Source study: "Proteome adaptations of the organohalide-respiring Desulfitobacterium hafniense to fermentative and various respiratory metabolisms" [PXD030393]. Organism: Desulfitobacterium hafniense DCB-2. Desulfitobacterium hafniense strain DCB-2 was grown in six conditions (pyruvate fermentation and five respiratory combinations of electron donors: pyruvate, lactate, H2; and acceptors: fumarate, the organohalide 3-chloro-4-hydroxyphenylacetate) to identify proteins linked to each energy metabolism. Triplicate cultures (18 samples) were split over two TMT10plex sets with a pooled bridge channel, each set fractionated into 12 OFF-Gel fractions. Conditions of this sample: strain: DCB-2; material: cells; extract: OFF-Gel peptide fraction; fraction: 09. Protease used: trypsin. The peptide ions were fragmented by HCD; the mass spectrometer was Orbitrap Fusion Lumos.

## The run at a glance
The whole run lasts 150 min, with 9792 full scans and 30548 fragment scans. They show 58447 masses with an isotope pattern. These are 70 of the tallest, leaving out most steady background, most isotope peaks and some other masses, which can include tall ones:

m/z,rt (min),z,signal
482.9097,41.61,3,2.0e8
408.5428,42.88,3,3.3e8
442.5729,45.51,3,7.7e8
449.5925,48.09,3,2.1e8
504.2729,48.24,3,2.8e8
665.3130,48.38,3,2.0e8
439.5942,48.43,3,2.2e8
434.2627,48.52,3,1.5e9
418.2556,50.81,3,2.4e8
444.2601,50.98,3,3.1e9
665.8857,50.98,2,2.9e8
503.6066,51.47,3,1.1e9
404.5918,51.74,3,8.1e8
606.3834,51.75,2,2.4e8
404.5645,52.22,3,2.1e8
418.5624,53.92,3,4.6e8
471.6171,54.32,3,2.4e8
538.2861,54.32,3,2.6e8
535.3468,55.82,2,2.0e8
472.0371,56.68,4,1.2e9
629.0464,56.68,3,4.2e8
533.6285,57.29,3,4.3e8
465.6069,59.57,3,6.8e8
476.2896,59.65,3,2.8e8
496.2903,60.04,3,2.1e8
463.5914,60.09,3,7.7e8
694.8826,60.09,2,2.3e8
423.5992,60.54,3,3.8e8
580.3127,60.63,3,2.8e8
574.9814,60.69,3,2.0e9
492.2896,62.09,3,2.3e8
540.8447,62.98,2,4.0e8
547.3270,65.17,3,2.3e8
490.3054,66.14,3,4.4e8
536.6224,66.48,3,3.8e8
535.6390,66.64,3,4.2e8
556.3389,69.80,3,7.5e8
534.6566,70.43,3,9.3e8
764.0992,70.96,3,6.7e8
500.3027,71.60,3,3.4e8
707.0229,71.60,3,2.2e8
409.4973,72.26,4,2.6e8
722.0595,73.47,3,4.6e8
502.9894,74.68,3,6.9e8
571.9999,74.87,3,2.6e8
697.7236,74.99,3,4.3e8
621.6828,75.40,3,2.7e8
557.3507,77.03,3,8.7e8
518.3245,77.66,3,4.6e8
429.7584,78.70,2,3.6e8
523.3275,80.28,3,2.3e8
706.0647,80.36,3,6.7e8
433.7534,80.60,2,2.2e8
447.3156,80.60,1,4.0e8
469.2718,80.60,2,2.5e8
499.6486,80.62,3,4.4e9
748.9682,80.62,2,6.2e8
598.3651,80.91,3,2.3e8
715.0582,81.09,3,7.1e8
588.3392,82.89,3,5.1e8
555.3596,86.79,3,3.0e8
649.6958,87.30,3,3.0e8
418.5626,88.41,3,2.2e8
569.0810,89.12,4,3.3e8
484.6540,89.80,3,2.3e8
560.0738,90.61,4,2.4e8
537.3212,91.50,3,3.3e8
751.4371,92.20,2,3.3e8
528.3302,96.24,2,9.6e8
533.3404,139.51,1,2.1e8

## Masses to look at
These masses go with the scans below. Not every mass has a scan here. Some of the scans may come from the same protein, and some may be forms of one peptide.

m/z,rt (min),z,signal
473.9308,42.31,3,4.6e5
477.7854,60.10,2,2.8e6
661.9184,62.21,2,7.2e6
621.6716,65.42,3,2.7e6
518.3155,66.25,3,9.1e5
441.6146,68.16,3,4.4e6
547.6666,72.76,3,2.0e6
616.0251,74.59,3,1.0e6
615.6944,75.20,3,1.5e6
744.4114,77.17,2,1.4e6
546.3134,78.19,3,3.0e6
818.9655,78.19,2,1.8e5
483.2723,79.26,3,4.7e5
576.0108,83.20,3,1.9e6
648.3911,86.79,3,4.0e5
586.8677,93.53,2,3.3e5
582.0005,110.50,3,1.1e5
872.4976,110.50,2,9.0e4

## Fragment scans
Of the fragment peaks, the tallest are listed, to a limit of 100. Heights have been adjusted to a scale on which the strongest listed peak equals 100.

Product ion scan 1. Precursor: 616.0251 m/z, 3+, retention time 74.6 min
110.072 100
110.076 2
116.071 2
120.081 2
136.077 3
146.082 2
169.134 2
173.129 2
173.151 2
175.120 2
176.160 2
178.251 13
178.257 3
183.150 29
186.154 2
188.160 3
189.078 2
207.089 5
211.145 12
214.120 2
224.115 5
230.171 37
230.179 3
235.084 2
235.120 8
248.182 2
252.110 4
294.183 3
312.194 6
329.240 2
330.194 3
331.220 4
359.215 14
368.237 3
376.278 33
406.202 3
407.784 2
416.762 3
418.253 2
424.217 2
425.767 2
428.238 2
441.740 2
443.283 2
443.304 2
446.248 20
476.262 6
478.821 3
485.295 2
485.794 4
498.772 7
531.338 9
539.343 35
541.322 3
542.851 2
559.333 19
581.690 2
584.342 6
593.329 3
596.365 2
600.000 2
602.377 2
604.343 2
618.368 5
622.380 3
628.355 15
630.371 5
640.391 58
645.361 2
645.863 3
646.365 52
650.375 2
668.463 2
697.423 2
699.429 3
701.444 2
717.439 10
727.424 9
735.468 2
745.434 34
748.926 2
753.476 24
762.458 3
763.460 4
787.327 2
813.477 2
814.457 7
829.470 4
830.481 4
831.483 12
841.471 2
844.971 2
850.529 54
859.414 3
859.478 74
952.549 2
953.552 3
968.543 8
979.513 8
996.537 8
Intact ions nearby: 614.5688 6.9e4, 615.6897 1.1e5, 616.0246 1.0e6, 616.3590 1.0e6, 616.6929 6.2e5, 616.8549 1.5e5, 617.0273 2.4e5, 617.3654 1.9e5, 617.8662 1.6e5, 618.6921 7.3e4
Peptide: [+229.1629]-Q[+0.9840]SISVNHPLTYK[+229.1629] (prob. 99%)
Annotated peaks: 110.072 Imm-H | 136.077 Imm-Y | 183.150 internal PL-CO | 211.145 internal PL | 214.120 internal VN | 224.115 internal NH-CO | 230.171 intact tag | 235.120 internal HP | 252.110 internal NH | 294.183 internal PLT-H2O | 312.194 internal PLT | 331.220 a_1 | 359.215 b_1 | 368.237 y_4-H2O 2+ | 376.278 y_1 | 416.762 y_5-H2O 2+ | 418.253 a_2 | 425.767 y_5 2+ | 428.238 b_2-H2O | 446.248 b_2 | 485.295 y_6-H2O 2+ | 498.772 b_7 2+ | 531.338 a_3 | 539.343 y_2 | 541.322 b_3-H2O | 559.333 b_3 | 618.368 a_4 | 622.380 y_3-H2O | 628.355 b_4-H2O | 640.391 y_3 | 645.361 b_10-H2O 2+ | 645.863 b_10-H2O 2+ isotope | 646.365 b_4 | 717.439 a_5 | 727.424 b_5-H2O | 735.468 y_4-H2O | 745.434 b_5 | 753.476 y_4 | 831.483 a_6 | 841.471 b_6-H2O | 850.529 y_5 | 859.478 b_6 | 968.543 a_7 | 979.513 b_7-NH3 | 996.537 b_7

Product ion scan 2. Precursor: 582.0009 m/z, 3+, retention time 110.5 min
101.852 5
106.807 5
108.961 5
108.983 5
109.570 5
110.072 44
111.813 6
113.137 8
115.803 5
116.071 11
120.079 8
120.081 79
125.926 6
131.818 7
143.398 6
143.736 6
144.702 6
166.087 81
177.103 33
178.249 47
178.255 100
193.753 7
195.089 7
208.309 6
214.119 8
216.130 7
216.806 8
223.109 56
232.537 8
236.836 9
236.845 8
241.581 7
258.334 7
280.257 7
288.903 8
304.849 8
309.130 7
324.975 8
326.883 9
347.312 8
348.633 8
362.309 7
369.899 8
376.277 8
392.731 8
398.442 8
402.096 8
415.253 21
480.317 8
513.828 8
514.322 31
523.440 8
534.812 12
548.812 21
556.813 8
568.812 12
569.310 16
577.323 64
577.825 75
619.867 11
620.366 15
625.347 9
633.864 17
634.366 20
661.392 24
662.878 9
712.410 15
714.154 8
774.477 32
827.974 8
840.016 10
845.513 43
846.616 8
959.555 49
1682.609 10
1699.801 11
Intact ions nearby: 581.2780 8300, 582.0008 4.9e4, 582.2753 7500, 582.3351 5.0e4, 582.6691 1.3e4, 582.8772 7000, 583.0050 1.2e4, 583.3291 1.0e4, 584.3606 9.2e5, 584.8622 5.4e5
Peptide: [+229.1629]-NAVFLANHGLVGVGF (prob. 99%)
Annotated peaks: 110.072 Imm-H | 120.081 Imm-F | 166.087 y_1 | 195.089 internal HG | 214.119 internal GVG | 223.109 y_2 | 309.130 internal NHG | 415.253 b_2 | 514.322 b_3 | 548.812 b_8 2+ | 568.812 b_9-NH3 2+ | 569.310 b_9-NH3 2+ isotope | 577.323 b_9 2+ | 577.825 b_9 2+ isotope | 625.347 b_10-NH3 2+ | 633.864 b_10 2+ | 634.366 b_10 2+ isotope | 661.392 b_4 | 774.477 b_5 | 845.513 b_6 | 959.555 b_7

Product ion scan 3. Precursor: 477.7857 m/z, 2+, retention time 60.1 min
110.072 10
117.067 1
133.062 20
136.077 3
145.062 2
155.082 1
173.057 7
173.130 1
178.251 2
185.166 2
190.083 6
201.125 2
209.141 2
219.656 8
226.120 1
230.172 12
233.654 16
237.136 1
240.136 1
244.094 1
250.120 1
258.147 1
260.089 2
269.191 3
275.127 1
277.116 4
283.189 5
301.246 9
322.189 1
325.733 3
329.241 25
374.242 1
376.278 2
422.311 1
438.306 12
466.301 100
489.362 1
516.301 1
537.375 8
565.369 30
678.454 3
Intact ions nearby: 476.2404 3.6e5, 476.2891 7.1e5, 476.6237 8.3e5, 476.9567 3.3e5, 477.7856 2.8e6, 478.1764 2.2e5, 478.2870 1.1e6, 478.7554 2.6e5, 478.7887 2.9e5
Peptide: [+229.1629]-VHVISGN (prob. 98%)
Annotated peaks: 110.072 Imm-H | 117.067 internal SG-CO | 133.062 y_1 | 145.062 internal SG | 173.057 y_2-NH3 | 173.130 internal IS-CO | 190.083 y_2 | 201.125 internal IS | 209.141 internal HV-CO | 230.172 intact tag | 237.136 internal HV | 240.136 internal ISG-H2O | 258.147 internal ISG | 260.089 y_3-NH3 | 277.116 y_3 | 301.246 a_1 | 329.241 b_1 | 374.242 b_5-H2O 2+ | 438.306 a_2 | 466.301 b_2 | 537.375 a_3 | 565.369 b_3 | 678.454 b_4

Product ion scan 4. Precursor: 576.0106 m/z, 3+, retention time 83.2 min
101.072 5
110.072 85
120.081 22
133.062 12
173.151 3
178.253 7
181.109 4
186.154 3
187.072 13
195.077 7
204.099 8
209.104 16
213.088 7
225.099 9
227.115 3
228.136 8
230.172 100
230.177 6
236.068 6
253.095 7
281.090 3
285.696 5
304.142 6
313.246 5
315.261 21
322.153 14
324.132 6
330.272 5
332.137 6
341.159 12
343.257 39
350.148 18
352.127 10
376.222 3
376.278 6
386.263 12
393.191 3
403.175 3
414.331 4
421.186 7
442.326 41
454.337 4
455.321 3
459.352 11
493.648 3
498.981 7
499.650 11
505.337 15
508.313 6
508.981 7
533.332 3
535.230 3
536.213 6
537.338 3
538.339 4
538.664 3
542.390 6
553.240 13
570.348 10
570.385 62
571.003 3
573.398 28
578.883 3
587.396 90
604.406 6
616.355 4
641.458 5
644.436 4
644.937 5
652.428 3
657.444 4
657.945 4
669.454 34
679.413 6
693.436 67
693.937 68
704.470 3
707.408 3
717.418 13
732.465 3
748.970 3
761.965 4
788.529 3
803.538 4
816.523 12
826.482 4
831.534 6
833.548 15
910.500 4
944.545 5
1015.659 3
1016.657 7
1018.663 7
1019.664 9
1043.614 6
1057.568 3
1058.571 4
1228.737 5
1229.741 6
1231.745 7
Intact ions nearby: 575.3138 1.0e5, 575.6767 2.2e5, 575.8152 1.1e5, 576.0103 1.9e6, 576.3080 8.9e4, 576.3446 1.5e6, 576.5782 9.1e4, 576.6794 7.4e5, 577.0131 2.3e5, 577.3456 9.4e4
Peptide: [+229.1629]-IVQVFK[+229.1629]PDHAN (prob. 99%)
Annotated peaks: 101.072 Imm-Q | 110.072 Imm-H | 120.081 Imm-F | 133.062 y_1 | 181.109 internal HA-CO | 187.072 y_2-NH3 | 204.099 y_2 | 209.104 internal HA | 213.088 internal PD | 225.099 internal DH-CO | 228.136 internal VQ | 230.172 intact tag | 253.095 internal DH | 315.261 a_1 | 324.132 y_3-NH3 | 341.159 y_3 | 343.257 b_1 | 350.148 internal PDH | 414.331 a_2 | 421.186 internal PDHA | 442.326 b_2 | 455.321 internal K[+229.1629]P | 505.337 internal FK[+229.1629] | 535.230 y_5-H2O | 536.213 y_5-NH3 | 542.390 a_3 | 553.240 y_5 | 570.348 internal K[+229.1629]PD | 570.385 b_3 | 578.883 b_6-NH3 2+ | 587.396 b_6 2+ | 604.406 internal VFK[+229.1629] | 641.458 a_4 | 652.428 b_4-NH3 | 669.454 b_4 | 693.436 b_8 2+ | 693.937 b_8 2+ isotope | 707.408 internal K[+229.1629]PDH | 717.418 internal FK[+229.1629]PD | 732.465 internal QVFK[+229.1629] | 761.965 b_9 2+ | 788.529 a_5 | 816.523 b_5 | 910.500 y_6 | 1057.568 y_7 | 1058.571 y_7 isotope

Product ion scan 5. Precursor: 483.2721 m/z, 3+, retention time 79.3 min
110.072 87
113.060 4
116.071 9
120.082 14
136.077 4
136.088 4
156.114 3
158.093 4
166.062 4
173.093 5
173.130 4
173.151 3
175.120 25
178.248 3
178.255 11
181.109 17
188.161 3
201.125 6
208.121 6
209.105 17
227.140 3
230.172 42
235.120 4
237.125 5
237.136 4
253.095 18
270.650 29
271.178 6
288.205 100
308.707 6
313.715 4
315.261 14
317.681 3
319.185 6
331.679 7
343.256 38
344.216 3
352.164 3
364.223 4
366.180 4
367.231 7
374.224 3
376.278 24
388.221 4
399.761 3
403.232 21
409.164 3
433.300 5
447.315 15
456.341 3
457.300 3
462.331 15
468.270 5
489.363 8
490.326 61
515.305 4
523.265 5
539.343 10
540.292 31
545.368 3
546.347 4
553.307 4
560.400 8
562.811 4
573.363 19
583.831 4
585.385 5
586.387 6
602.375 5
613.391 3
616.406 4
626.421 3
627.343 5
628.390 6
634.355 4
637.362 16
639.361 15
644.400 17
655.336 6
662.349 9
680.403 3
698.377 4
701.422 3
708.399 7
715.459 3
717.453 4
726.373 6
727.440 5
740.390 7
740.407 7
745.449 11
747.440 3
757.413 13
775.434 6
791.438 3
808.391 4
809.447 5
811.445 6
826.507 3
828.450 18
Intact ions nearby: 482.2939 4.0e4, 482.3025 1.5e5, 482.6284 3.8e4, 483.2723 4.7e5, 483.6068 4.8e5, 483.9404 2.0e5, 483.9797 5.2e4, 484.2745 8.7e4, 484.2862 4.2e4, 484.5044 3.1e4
Peptide: [+229.1629]-LFM[+15.9949]ATVHDIR (prob. 99%)
Annotated peaks: 110.072 Imm-H | 120.082 Imm-F | 158.093 y_1-NH3 | 173.093 internal AT | 173.130 internal TV-CO | 175.120 y_1 | 201.125 internal TV | 230.172 intact tag | 237.136 internal VH | 253.095 internal HD | 270.650 y_4 2+ | 271.178 y_2-NH3 | 288.205 y_2 | 315.261 a_1 | 343.256 b_1 | 352.164 internal VHD | 366.180 internal HDI | 403.232 y_3 | 462.331 a_2 | 490.326 b_2 | 523.265 y_4-NH3 | 540.292 y_4 | 573.363 b_3-CH4SO | 637.362 b_3 | 639.361 y_5 | 644.400 b_4-CH4SO | 680.403 a_4 | 708.399 b_4 | 740.407 y_6 | 745.449 b_5-CH4SO | 791.438 b_5-H2O | 809.447 b_5 | 811.445 y_7

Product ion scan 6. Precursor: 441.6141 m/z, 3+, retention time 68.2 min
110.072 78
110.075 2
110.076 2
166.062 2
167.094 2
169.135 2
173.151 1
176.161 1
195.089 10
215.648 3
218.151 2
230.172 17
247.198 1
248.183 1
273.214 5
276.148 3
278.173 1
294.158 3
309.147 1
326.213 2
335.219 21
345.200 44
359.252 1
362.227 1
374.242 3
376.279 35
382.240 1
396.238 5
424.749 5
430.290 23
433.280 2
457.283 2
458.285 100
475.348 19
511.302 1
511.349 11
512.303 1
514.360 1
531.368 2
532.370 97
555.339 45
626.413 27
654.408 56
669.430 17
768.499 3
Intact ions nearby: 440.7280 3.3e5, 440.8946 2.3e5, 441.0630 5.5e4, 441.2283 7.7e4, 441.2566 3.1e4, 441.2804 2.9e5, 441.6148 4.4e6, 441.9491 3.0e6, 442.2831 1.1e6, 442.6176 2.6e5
Peptide: [+229.1629]-DIPVHGVK[+229.1629] (prob. 99%)
Annotated peaks: 110.072 Imm-H | 167.094 internal HG-CO | 195.089 internal HG | 230.172 intact tag | 294.158 internal VHG | 335.219 y_4 2+ | 345.200 b_1 | 359.252 y_1-NH3 | 376.279 y_1 | 396.238 b_5 2+ | 424.749 b_6 2+ | 430.290 a_2 | 433.280 y_6 2+ | 458.285 b_2 | 475.348 y_2 | 514.360 y_3-H2O | 532.370 y_3 | 555.339 b_3 | 626.413 a_4 | 654.408 b_4 | 669.430 y_4 | 768.499 y_5

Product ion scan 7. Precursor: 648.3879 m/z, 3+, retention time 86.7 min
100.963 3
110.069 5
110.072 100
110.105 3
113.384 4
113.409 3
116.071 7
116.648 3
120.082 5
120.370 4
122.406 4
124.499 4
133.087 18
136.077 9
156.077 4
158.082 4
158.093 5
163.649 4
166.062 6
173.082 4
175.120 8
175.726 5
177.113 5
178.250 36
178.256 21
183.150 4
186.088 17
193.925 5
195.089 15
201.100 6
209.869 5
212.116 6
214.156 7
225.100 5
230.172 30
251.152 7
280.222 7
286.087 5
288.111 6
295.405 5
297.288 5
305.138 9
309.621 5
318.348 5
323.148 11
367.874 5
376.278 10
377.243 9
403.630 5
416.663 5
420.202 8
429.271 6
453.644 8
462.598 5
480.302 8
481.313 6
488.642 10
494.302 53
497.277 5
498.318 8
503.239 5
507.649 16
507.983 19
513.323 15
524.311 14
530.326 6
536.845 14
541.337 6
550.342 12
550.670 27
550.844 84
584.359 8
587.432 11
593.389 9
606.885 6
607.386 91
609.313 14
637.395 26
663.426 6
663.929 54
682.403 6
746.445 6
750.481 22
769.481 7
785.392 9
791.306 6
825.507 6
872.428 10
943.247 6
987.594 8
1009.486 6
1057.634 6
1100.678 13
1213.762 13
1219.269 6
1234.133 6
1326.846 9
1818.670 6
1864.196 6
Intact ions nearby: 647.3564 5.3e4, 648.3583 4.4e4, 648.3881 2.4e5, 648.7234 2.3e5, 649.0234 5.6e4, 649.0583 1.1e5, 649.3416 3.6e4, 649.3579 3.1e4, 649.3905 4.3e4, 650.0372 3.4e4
Peptide: no confident match

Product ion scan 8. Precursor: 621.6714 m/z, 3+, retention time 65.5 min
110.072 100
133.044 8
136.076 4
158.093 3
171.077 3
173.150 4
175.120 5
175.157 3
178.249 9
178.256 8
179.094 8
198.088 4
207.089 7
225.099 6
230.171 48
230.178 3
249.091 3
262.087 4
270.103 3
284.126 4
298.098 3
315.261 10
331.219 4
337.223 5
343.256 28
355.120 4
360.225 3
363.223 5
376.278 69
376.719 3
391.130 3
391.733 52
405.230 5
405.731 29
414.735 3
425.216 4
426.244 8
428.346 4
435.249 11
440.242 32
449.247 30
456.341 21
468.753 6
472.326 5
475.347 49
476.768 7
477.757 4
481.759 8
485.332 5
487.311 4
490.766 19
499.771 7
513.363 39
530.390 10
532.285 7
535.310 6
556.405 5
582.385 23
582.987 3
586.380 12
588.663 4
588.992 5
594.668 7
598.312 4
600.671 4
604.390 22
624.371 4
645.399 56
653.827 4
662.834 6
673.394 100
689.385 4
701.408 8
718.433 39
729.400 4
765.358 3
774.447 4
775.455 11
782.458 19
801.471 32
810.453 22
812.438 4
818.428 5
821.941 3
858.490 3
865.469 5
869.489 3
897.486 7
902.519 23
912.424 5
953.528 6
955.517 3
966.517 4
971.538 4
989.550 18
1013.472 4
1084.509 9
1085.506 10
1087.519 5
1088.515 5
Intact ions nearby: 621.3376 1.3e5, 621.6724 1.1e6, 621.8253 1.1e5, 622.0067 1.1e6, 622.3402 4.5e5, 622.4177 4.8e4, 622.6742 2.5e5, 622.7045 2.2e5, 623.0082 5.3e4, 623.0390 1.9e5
Peptide: [+229.1629]-LIGC[+57.0215]HSTM[+15.9949]NEVK[+229.1629] (prob. 99%)
Annotated peaks: 110.072 Imm-H | 133.044 Imm-C(cam) | 207.089 internal HS-H2O | 225.099 internal HS | 230.171 intact tag | 249.091 internal TM[+15.9949] | 262.087 internal M[+15.9949]N | 270.103 internal C[+57.0215]H-CO | 298.098 internal C[+57.0215]H | 315.261 a_1 | 343.256 b_1 | 355.120 internal GC[+57.0215]H | 376.278 y_1 | 391.130 internal M[+15.9949]NE | 405.731 b_5 2+ | 428.346 a_2 | 440.242 b_6-H2O 2+ | 449.247 b_6 2+ | 456.341 b_2 | 475.347 y_2 | 490.766 b_7-H2O 2+ | 499.771 b_7 2+ | 513.363 b_3 | 586.380 y_3-H2O | 604.390 y_3 | 645.399 a_4 | 673.394 b_4 | 701.408 y_4-NH3 | 718.433 y_4 | 782.458 a_5 | 801.471 y_5-CH4SO | 810.453 b_5 | 865.469 y_5 | 869.489 a_6 | 897.486 b_6 | 902.519 y_6-CH4SO | 966.517 y_6 | 989.550 y_7-CH4SO

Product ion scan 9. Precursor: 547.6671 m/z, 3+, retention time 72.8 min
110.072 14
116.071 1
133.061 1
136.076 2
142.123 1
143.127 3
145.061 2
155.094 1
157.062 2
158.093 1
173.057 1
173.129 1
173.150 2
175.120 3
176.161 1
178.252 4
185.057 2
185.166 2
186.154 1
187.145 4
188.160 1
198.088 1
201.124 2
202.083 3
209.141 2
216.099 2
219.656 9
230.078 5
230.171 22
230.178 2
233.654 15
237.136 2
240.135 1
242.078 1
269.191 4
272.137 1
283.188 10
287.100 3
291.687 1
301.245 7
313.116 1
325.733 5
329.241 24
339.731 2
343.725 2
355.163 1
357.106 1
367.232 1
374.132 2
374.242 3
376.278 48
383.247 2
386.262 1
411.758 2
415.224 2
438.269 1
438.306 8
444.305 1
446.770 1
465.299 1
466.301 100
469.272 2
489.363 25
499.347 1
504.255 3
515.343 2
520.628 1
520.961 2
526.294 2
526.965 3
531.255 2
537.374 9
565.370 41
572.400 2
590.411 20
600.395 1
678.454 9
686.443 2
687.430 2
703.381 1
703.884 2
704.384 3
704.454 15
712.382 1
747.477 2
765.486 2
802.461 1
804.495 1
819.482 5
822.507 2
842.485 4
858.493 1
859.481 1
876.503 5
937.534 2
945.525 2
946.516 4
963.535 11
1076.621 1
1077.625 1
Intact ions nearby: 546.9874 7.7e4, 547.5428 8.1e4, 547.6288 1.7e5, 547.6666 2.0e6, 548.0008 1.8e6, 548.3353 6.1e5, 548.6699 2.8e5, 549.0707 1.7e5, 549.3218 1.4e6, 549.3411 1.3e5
Relative to scan 3, this peptide measures about 686.42 Da heavier. The peaks in common include scan 3's b_1, b_2, b_3 and b_4. Moved by the same mass: scan 3's y_1 to 819.482 (y_5 here), y_2 to 876.503 (y_6 here), y_3 to 963.535 (y_7 here).
Peptide: [+229.1629]-VHVISGN[+0.9840]NTLK[+229.1629] (prob. 99%)
Annotated peaks: 110.072 Imm-H | 145.061 internal SG | 173.057 internal GN[+0.9840] | 173.129 internal IS-CO | 198.088 internal NT-H2O | 201.124 internal IS | 202.083 internal N[+0.9840]N-CO | 209.141 internal HV-CO | 216.099 internal NT | 230.078 internal N[+0.9840]N | 230.171 intact tag | 233.654 b_2 2+ | 237.136 internal HV | 283.188 b_3 2+ | 287.100 internal GN[+0.9840]N | 301.245 a_1 | 329.241 b_1 | 339.731 b_4 2+ | 343.725 y_4-H2O 2+ | 374.132 internal SGN[+0.9840]N | 374.242 b_5-H2O 2+ | 376.278 y_1 | 383.247 b_5 2+ | 411.758 b_6 2+ | 438.306 a_2 | 466.301 b_2 | 469.272 b_7 2+ | 489.363 y_2 | 526.294 b_8 2+ | 537.374 a_3 | 565.370 b_3 | 572.400 y_3-H2O | 590.411 y_3 | 678.454 b_4 | 686.443 y_4-H2O | 687.430 y_4-NH3 | 704.454 y_4 | 747.477 b_5-H2O | 765.486 b_5 | 802.461 y_5-NH3 | 804.495 b_6-H2O | 819.482 y_5 | 822.507 b_6 | 858.493 y_6-H2O | 859.481 y_6-NH3 | 876.503 y_6 | 937.534 b_7 | 945.525 y_7-H2O | 946.516 y_7-NH3 | 963.535 y_7 | 1076.621 y_8 | 1077.625 y_8 isotope

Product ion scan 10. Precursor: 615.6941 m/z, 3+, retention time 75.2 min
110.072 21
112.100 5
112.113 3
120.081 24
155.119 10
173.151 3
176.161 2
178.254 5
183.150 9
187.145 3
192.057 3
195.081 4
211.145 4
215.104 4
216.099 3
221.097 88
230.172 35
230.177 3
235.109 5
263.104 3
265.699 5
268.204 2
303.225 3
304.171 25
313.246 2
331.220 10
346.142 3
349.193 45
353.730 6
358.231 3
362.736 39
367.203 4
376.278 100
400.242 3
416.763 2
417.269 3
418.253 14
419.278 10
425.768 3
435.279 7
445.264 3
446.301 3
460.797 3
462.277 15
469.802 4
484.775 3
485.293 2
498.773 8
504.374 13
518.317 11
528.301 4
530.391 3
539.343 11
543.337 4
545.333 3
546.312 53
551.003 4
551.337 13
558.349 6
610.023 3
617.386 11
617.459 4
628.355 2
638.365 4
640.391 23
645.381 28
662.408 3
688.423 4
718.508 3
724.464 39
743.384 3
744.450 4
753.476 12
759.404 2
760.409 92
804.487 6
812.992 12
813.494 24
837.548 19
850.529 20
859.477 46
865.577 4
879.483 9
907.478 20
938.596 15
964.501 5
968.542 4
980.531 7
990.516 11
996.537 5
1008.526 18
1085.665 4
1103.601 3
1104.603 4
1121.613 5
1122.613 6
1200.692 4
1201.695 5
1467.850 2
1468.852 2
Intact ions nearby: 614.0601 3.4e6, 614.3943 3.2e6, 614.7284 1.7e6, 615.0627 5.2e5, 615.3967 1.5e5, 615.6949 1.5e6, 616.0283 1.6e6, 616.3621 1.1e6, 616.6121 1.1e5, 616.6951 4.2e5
Compared with scan 1, the neutral mass is about 0.99 Da lighter. Recurring here: scan 1's y_1, y_2, y_3, y_4, y_5 and y_5 2+. Moved by the same mass: that scan's b_1 to 358.231, b_2 to 445.264, b_3 to 558.349, b_4 to 645.381, b_5 to 744.450.
Peptide: [+229.1629]-QSISVNHPLTYK[+229.1629] (prob. 90%)
Annotated peaks: 110.072 Imm-H | 230.172 intact tag | 358.231 b_1 | 376.278 y_1 | 416.763 y_5-H2O 2+ | 417.269 a_2 | 425.768 y_5 2+ | 445.264 b_2 | 485.293 y_6-H2O 2+ | 539.343 y_2 | 558.349 b_3 | 610.023 precursor-NH3 3+ | 617.386 a_4 | 628.355 b_4-NH3 | 640.391 y_3 | 645.381 b_4 | 744.450 b_5 | 753.476 y_4 | 850.529 y_5 | 1200.692 y_8 | 1201.695 y_8 isotope

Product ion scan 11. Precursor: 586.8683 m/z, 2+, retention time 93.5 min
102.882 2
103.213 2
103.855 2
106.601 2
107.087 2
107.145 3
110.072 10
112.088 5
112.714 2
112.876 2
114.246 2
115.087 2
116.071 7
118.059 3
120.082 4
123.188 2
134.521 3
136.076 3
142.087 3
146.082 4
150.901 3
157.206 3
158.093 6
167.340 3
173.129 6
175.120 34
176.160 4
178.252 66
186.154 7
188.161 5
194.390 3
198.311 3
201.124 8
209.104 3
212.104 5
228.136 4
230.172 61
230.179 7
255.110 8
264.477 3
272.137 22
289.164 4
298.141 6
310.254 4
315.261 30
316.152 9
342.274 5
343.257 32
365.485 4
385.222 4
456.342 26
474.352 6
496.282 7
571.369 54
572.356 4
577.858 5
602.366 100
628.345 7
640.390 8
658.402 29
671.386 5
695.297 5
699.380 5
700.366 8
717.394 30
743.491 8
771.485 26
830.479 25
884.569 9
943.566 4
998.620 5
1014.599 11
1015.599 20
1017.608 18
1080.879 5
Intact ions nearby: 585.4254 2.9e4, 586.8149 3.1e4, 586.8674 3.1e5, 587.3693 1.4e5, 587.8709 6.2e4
Peptide: [+229.1629]-ILN[+0.9840]SLLNR (prob. 99%)
Annotated peaks: 112.088 Imm-R-NH3 | 158.093 y_1-NH3 | 173.129 internal SL-CO | 175.120 y_1 | 201.124 internal SL | 228.136 internal LN | 230.172 intact tag | 272.137 y_2-NH3 | 289.164 y_2 | 298.141 internal LN[+0.9840]S-H2O | 315.261 a_1 | 316.152 internal LN[+0.9840]S | 343.257 b_1 | 385.222 y_3-NH3 | 456.342 b_2 | 571.369 b_3 | 577.858 precursor-H2O 2+ | 602.366 y_5 | 640.390 b_4-H2O | 658.402 b_4 | 699.380 y_6-H2O | 700.366 y_6-NH3 | 717.394 y_6 | 743.491 a_5 | 771.485 b_5 | 830.479 y_7 | 884.569 b_6 | 998.620 b_7

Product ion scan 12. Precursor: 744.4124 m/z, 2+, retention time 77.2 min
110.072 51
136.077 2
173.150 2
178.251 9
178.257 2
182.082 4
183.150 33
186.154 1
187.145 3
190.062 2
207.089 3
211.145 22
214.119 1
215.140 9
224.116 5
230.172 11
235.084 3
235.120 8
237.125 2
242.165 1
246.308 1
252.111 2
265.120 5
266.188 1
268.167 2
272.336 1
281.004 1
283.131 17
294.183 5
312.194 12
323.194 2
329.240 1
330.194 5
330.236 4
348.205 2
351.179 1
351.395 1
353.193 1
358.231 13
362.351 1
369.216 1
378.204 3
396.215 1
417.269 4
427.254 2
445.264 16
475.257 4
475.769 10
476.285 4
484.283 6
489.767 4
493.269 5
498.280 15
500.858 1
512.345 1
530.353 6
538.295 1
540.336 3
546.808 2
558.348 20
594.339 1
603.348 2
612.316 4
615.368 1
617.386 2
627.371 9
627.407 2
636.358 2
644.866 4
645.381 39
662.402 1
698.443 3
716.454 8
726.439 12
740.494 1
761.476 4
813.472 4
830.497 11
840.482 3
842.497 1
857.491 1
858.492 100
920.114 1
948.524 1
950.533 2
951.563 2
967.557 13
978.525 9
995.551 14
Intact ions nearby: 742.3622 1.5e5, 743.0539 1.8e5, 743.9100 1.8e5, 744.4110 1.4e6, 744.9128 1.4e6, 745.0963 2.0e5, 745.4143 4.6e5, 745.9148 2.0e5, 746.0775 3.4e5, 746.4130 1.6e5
Relative to scan 10, this peptide measures about 357.25 Da lighter. Recurring here: scan 10's b_1, b_2, b_3 and b_4. Moved by the same mass: that scan's y_4 to 396.215 (y_3 here), y_5 to 493.269 (y_4 here).
Peptide: [+229.1629]-QSISVNHPLTY (prob. 99%)
Annotated peaks: 110.072 Imm-H | 136.077 Imm-Y | 182.082 y_1 | 183.150 internal PL-CO | 187.145 internal LT-CO | 211.145 internal PL | 214.119 internal VN | 215.140 internal LT | 224.116 internal NH-CO | 230.172 intact tag | 235.120 internal HP | 252.111 internal NH | 265.120 y_2-H2O | 283.131 y_2 | 294.183 internal PLT-H2O | 312.194 internal PLT | 330.236 a_1 | 348.205 internal HPL | 351.179 internal VNH | 358.231 b_1 | 378.204 y_3-H2O | 396.215 y_3 | 417.269 a_2 | 427.254 b_2-H2O | 445.264 b_2 | 475.257 y_4-H2O | 489.767 b_7-NH3 2+ | 493.269 y_4 | 498.280 b_7 2+ | 530.353 a_3 | 538.295 b_8-NH3 2+ | 540.336 b_3-H2O | 546.808 b_8 2+ | 558.348 b_3 | 594.339 b_9-H2O 2+ | 603.348 b_9 2+ | 612.316 y_5-H2O | 617.386 a_4 | 627.371 b_4-H2O | 644.866 b_10-H2O 2+ | 645.381 b_4 | 726.439 b_5-H2O | 830.497 a_6 | 840.482 b_6-H2O | 858.492 b_6 | 967.557 a_7 | 978.525 b_7-NH3 | 995.551 b_7

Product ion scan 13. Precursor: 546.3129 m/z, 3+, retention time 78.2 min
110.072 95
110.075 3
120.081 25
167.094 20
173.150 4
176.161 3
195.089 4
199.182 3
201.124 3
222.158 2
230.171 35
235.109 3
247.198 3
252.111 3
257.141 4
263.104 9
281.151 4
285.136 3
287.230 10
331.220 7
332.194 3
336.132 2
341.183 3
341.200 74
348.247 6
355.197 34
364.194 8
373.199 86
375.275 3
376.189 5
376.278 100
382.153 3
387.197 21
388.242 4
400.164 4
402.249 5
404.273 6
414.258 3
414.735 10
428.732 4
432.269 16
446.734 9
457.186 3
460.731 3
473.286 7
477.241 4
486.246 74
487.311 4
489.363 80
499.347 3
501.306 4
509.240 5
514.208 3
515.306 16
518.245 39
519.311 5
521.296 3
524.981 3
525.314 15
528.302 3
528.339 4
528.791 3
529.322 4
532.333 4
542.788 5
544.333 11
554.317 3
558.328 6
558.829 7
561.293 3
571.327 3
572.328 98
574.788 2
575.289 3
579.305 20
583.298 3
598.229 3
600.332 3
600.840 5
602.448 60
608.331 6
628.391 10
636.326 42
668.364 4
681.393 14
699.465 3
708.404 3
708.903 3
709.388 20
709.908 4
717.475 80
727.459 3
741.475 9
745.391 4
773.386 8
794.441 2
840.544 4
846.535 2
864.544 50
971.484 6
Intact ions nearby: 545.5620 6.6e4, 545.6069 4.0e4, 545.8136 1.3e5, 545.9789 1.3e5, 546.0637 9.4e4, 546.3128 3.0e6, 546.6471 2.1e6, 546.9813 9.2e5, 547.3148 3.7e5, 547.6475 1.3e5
Peptide: [+229.1629]-TTM[+15.9949]GHFDLIK[+229.1629] (prob. 99%)
Annotated peaks: 110.072 Imm-H | 120.081 Imm-F | 167.094 internal GH-CO | 195.089 internal GH | 230.171 intact tag | 235.109 internal FD-CO | 257.141 internal HF-CO | 263.104 internal FD | 285.136 internal HF | 331.220 b_1 | 376.189 internal FDL | 376.278 y_1 | 387.197 b_5 2+ | 400.164 internal HFD | 404.273 a_2 | 414.258 b_2-H2O | 432.269 b_2 | 457.186 internal GHFD | 460.731 b_6 2+ | 489.363 y_2 | 501.306 y_6 2+ | 509.240 b_7-H2O 2+ | 515.306 b_3-CH4SO | 518.245 b_7 2+ | 524.981 precursor-CH4SO 3+ | 561.293 b_3-H2O | 572.328 b_4-CH4SO | 574.788 b_8 2+ | 575.289 b_8 2+ isotope | 579.305 b_3 | 602.448 y_3 | 608.331 a_4 | 636.326 b_4 | 699.465 y_4-H2O | 709.388 b_5-CH4SO | 717.475 y_4 | 745.391 a_5 | 773.386 b_5 | 846.535 y_5-H2O | 864.544 y_5 | 971.484 b_7-CH4SO

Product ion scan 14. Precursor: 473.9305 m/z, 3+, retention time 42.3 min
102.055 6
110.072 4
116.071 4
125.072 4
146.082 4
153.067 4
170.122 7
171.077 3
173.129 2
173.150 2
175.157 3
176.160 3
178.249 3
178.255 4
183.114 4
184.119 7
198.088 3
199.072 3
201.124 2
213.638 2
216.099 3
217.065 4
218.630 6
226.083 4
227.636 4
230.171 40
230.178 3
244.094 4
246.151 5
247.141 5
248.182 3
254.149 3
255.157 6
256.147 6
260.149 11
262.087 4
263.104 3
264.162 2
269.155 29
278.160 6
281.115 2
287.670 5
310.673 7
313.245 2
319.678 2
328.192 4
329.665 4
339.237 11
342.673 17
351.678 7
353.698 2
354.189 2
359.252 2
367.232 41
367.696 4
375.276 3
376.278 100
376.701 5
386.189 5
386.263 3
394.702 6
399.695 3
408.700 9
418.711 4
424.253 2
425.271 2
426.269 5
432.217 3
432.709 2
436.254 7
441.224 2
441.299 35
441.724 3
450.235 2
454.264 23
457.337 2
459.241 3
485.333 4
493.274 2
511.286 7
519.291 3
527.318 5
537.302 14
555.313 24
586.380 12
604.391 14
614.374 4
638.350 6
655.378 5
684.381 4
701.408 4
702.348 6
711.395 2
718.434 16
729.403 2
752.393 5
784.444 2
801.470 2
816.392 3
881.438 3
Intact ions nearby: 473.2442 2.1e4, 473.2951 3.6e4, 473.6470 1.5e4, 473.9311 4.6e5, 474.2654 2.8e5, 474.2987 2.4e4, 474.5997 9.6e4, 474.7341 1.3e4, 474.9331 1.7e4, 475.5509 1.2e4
Compared with scan 8, this peptide measures about 443.22 Da lighter. Recurring here: that scan's y_1, y_3 and y_4. Shifted by that mass, divided by the ion's charge: scan 8's b_5 to 367.232 (b_1 here), b_5 2+ to 184.119 (b_1 2+ here), b_6 to 454.264 (b_2 here), b_6 2+ to 227.636 (b_2 2+ here), b_7 2+ to 278.160 (b_3 2+ here).
Peptide: [+229.1629]-HSTM[+15.9949]NEVK[+229.1629] (prob. 98%)
Annotated peaks: 102.055 Imm-E | 110.072 Imm-H | 184.119 b_1 2+ | 216.099 internal NE-CO | 218.630 b_2-H2O 2+ | 226.083 internal NE-H2O | 227.636 b_2 2+ | 230.171 intact tag | 244.094 internal NE | 262.087 internal M[+15.9949]N | 269.155 b_3-H2O 2+ | 278.160 b_3 2+ | 339.237 a_1 | 342.673 b_4-H2O 2+ | 351.678 b_4 2+ | 359.252 y_1-NH3 | 367.232 b_1 | 376.278 y_1 | 399.695 b_5-H2O 2+ | 408.700 b_5 2+ | 426.269 a_2 | 436.254 b_2-H2O | 454.264 b_2 | 457.337 y_2-H2O | 527.318 a_3 | 537.302 b_3-H2O | 555.313 b_3 | 586.380 y_3-H2O | 604.391 y_3 | 638.350 b_4-CH4SO | 701.408 y_4-NH3 | 702.348 b_4 | 718.434 y_4 | 752.393 b_5-CH4SO | 801.470 y_5-CH4SO | 816.392 b_5 | 881.438 b_6-CH4SO

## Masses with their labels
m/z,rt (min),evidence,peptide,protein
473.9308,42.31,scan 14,[+229.1629]-HSTM[+15.9949]NEVK[+229.1629],DUF1638 domain-containing protein (B8FUQ8)
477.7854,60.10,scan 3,[+229.1629]-VHVISGN,AAA ATPase (B8FVS7)
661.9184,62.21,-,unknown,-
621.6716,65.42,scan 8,[+229.1629]-LIGC[+57.0215]HSTM[+15.9949]NEVK[+229.1629],DUF1638 domain-containing protein (B8FUQ8)
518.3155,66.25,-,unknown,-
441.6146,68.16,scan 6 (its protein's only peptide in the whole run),[+229.1629]-DIPVHGVK[+229.1629],Hydroxymethylpyrimidine/phosphomethylpyrimidine kinase (B8FUD6) (rests on one peptide)
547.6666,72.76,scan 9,[+229.1629]-VHVISGN[+0.9840]NTLK[+229.1629],AAA ATPase (B8FVS7)
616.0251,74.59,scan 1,[+229.1629]-Q[+0.9840]SISVNHPLTYK[+229.1629],ResB family protein (B8G2M6)
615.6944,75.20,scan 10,[+229.1629]-QSISVNHPLTYK[+229.1629],ResB family protein (B8G2M6)
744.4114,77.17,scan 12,[+229.1629]-QSISVNHPLTY,ResB family protein (B8G2M6)
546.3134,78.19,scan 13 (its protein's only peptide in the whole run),[+229.1629]-TTM[+15.9949]GHFDLIK[+229.1629],Histidinol-phosphatase (B8FT79) (rests on one peptide)
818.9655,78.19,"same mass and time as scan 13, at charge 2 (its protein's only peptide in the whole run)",[+229.1629]-TTM[+15.9949]GHFDLIK[+229.1629],Histidinol-phosphatase (B8FT79) (rests on one peptide)
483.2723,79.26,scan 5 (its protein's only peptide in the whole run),[+229.1629]-LFM[+15.9949]ATVHDIR,ABC-2 type transporter (B8FRC4) (rests on one peptide)
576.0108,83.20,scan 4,[+229.1629]-IVQVFK[+229.1629]PDHAN,AAA ATPase (B8FVS7)
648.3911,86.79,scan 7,unknown,-
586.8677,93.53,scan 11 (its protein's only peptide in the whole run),[+229.1629]-ILN[+0.9840]SLLNR,Rubredoxin-type Fe(Cys)4 protein (B8FSQ6) (rests on one peptide)
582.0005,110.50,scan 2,[+229.1629]-NAVFLANHGLVGVGF,Class II aldolase/adducin family protein (B8FRM0)
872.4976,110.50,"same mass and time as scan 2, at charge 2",[+229.1629]-NAVFLANHGLVGVGF,Class II aldolase/adducin family protein (B8FRM0)

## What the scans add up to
- Scans 1, 10 and 12: 2 peptides of ResB family protein (Dhaf_3358, B8G2M6). These scans cover residues 248-259 of its 434 residues.
- Scans 3, 4 and 9: 3 peptides of AAA ATPase (Dhaf_0648, B8FVS7). These scans cover residues 63-73 and 89-99 of its 340 residues.
- Scans 8 and 14: 2 peptides of DUF1638 domain-containing protein (Dhaf_4323, B8FUQ8). These scans cover residues 5-16 of its 222 residues.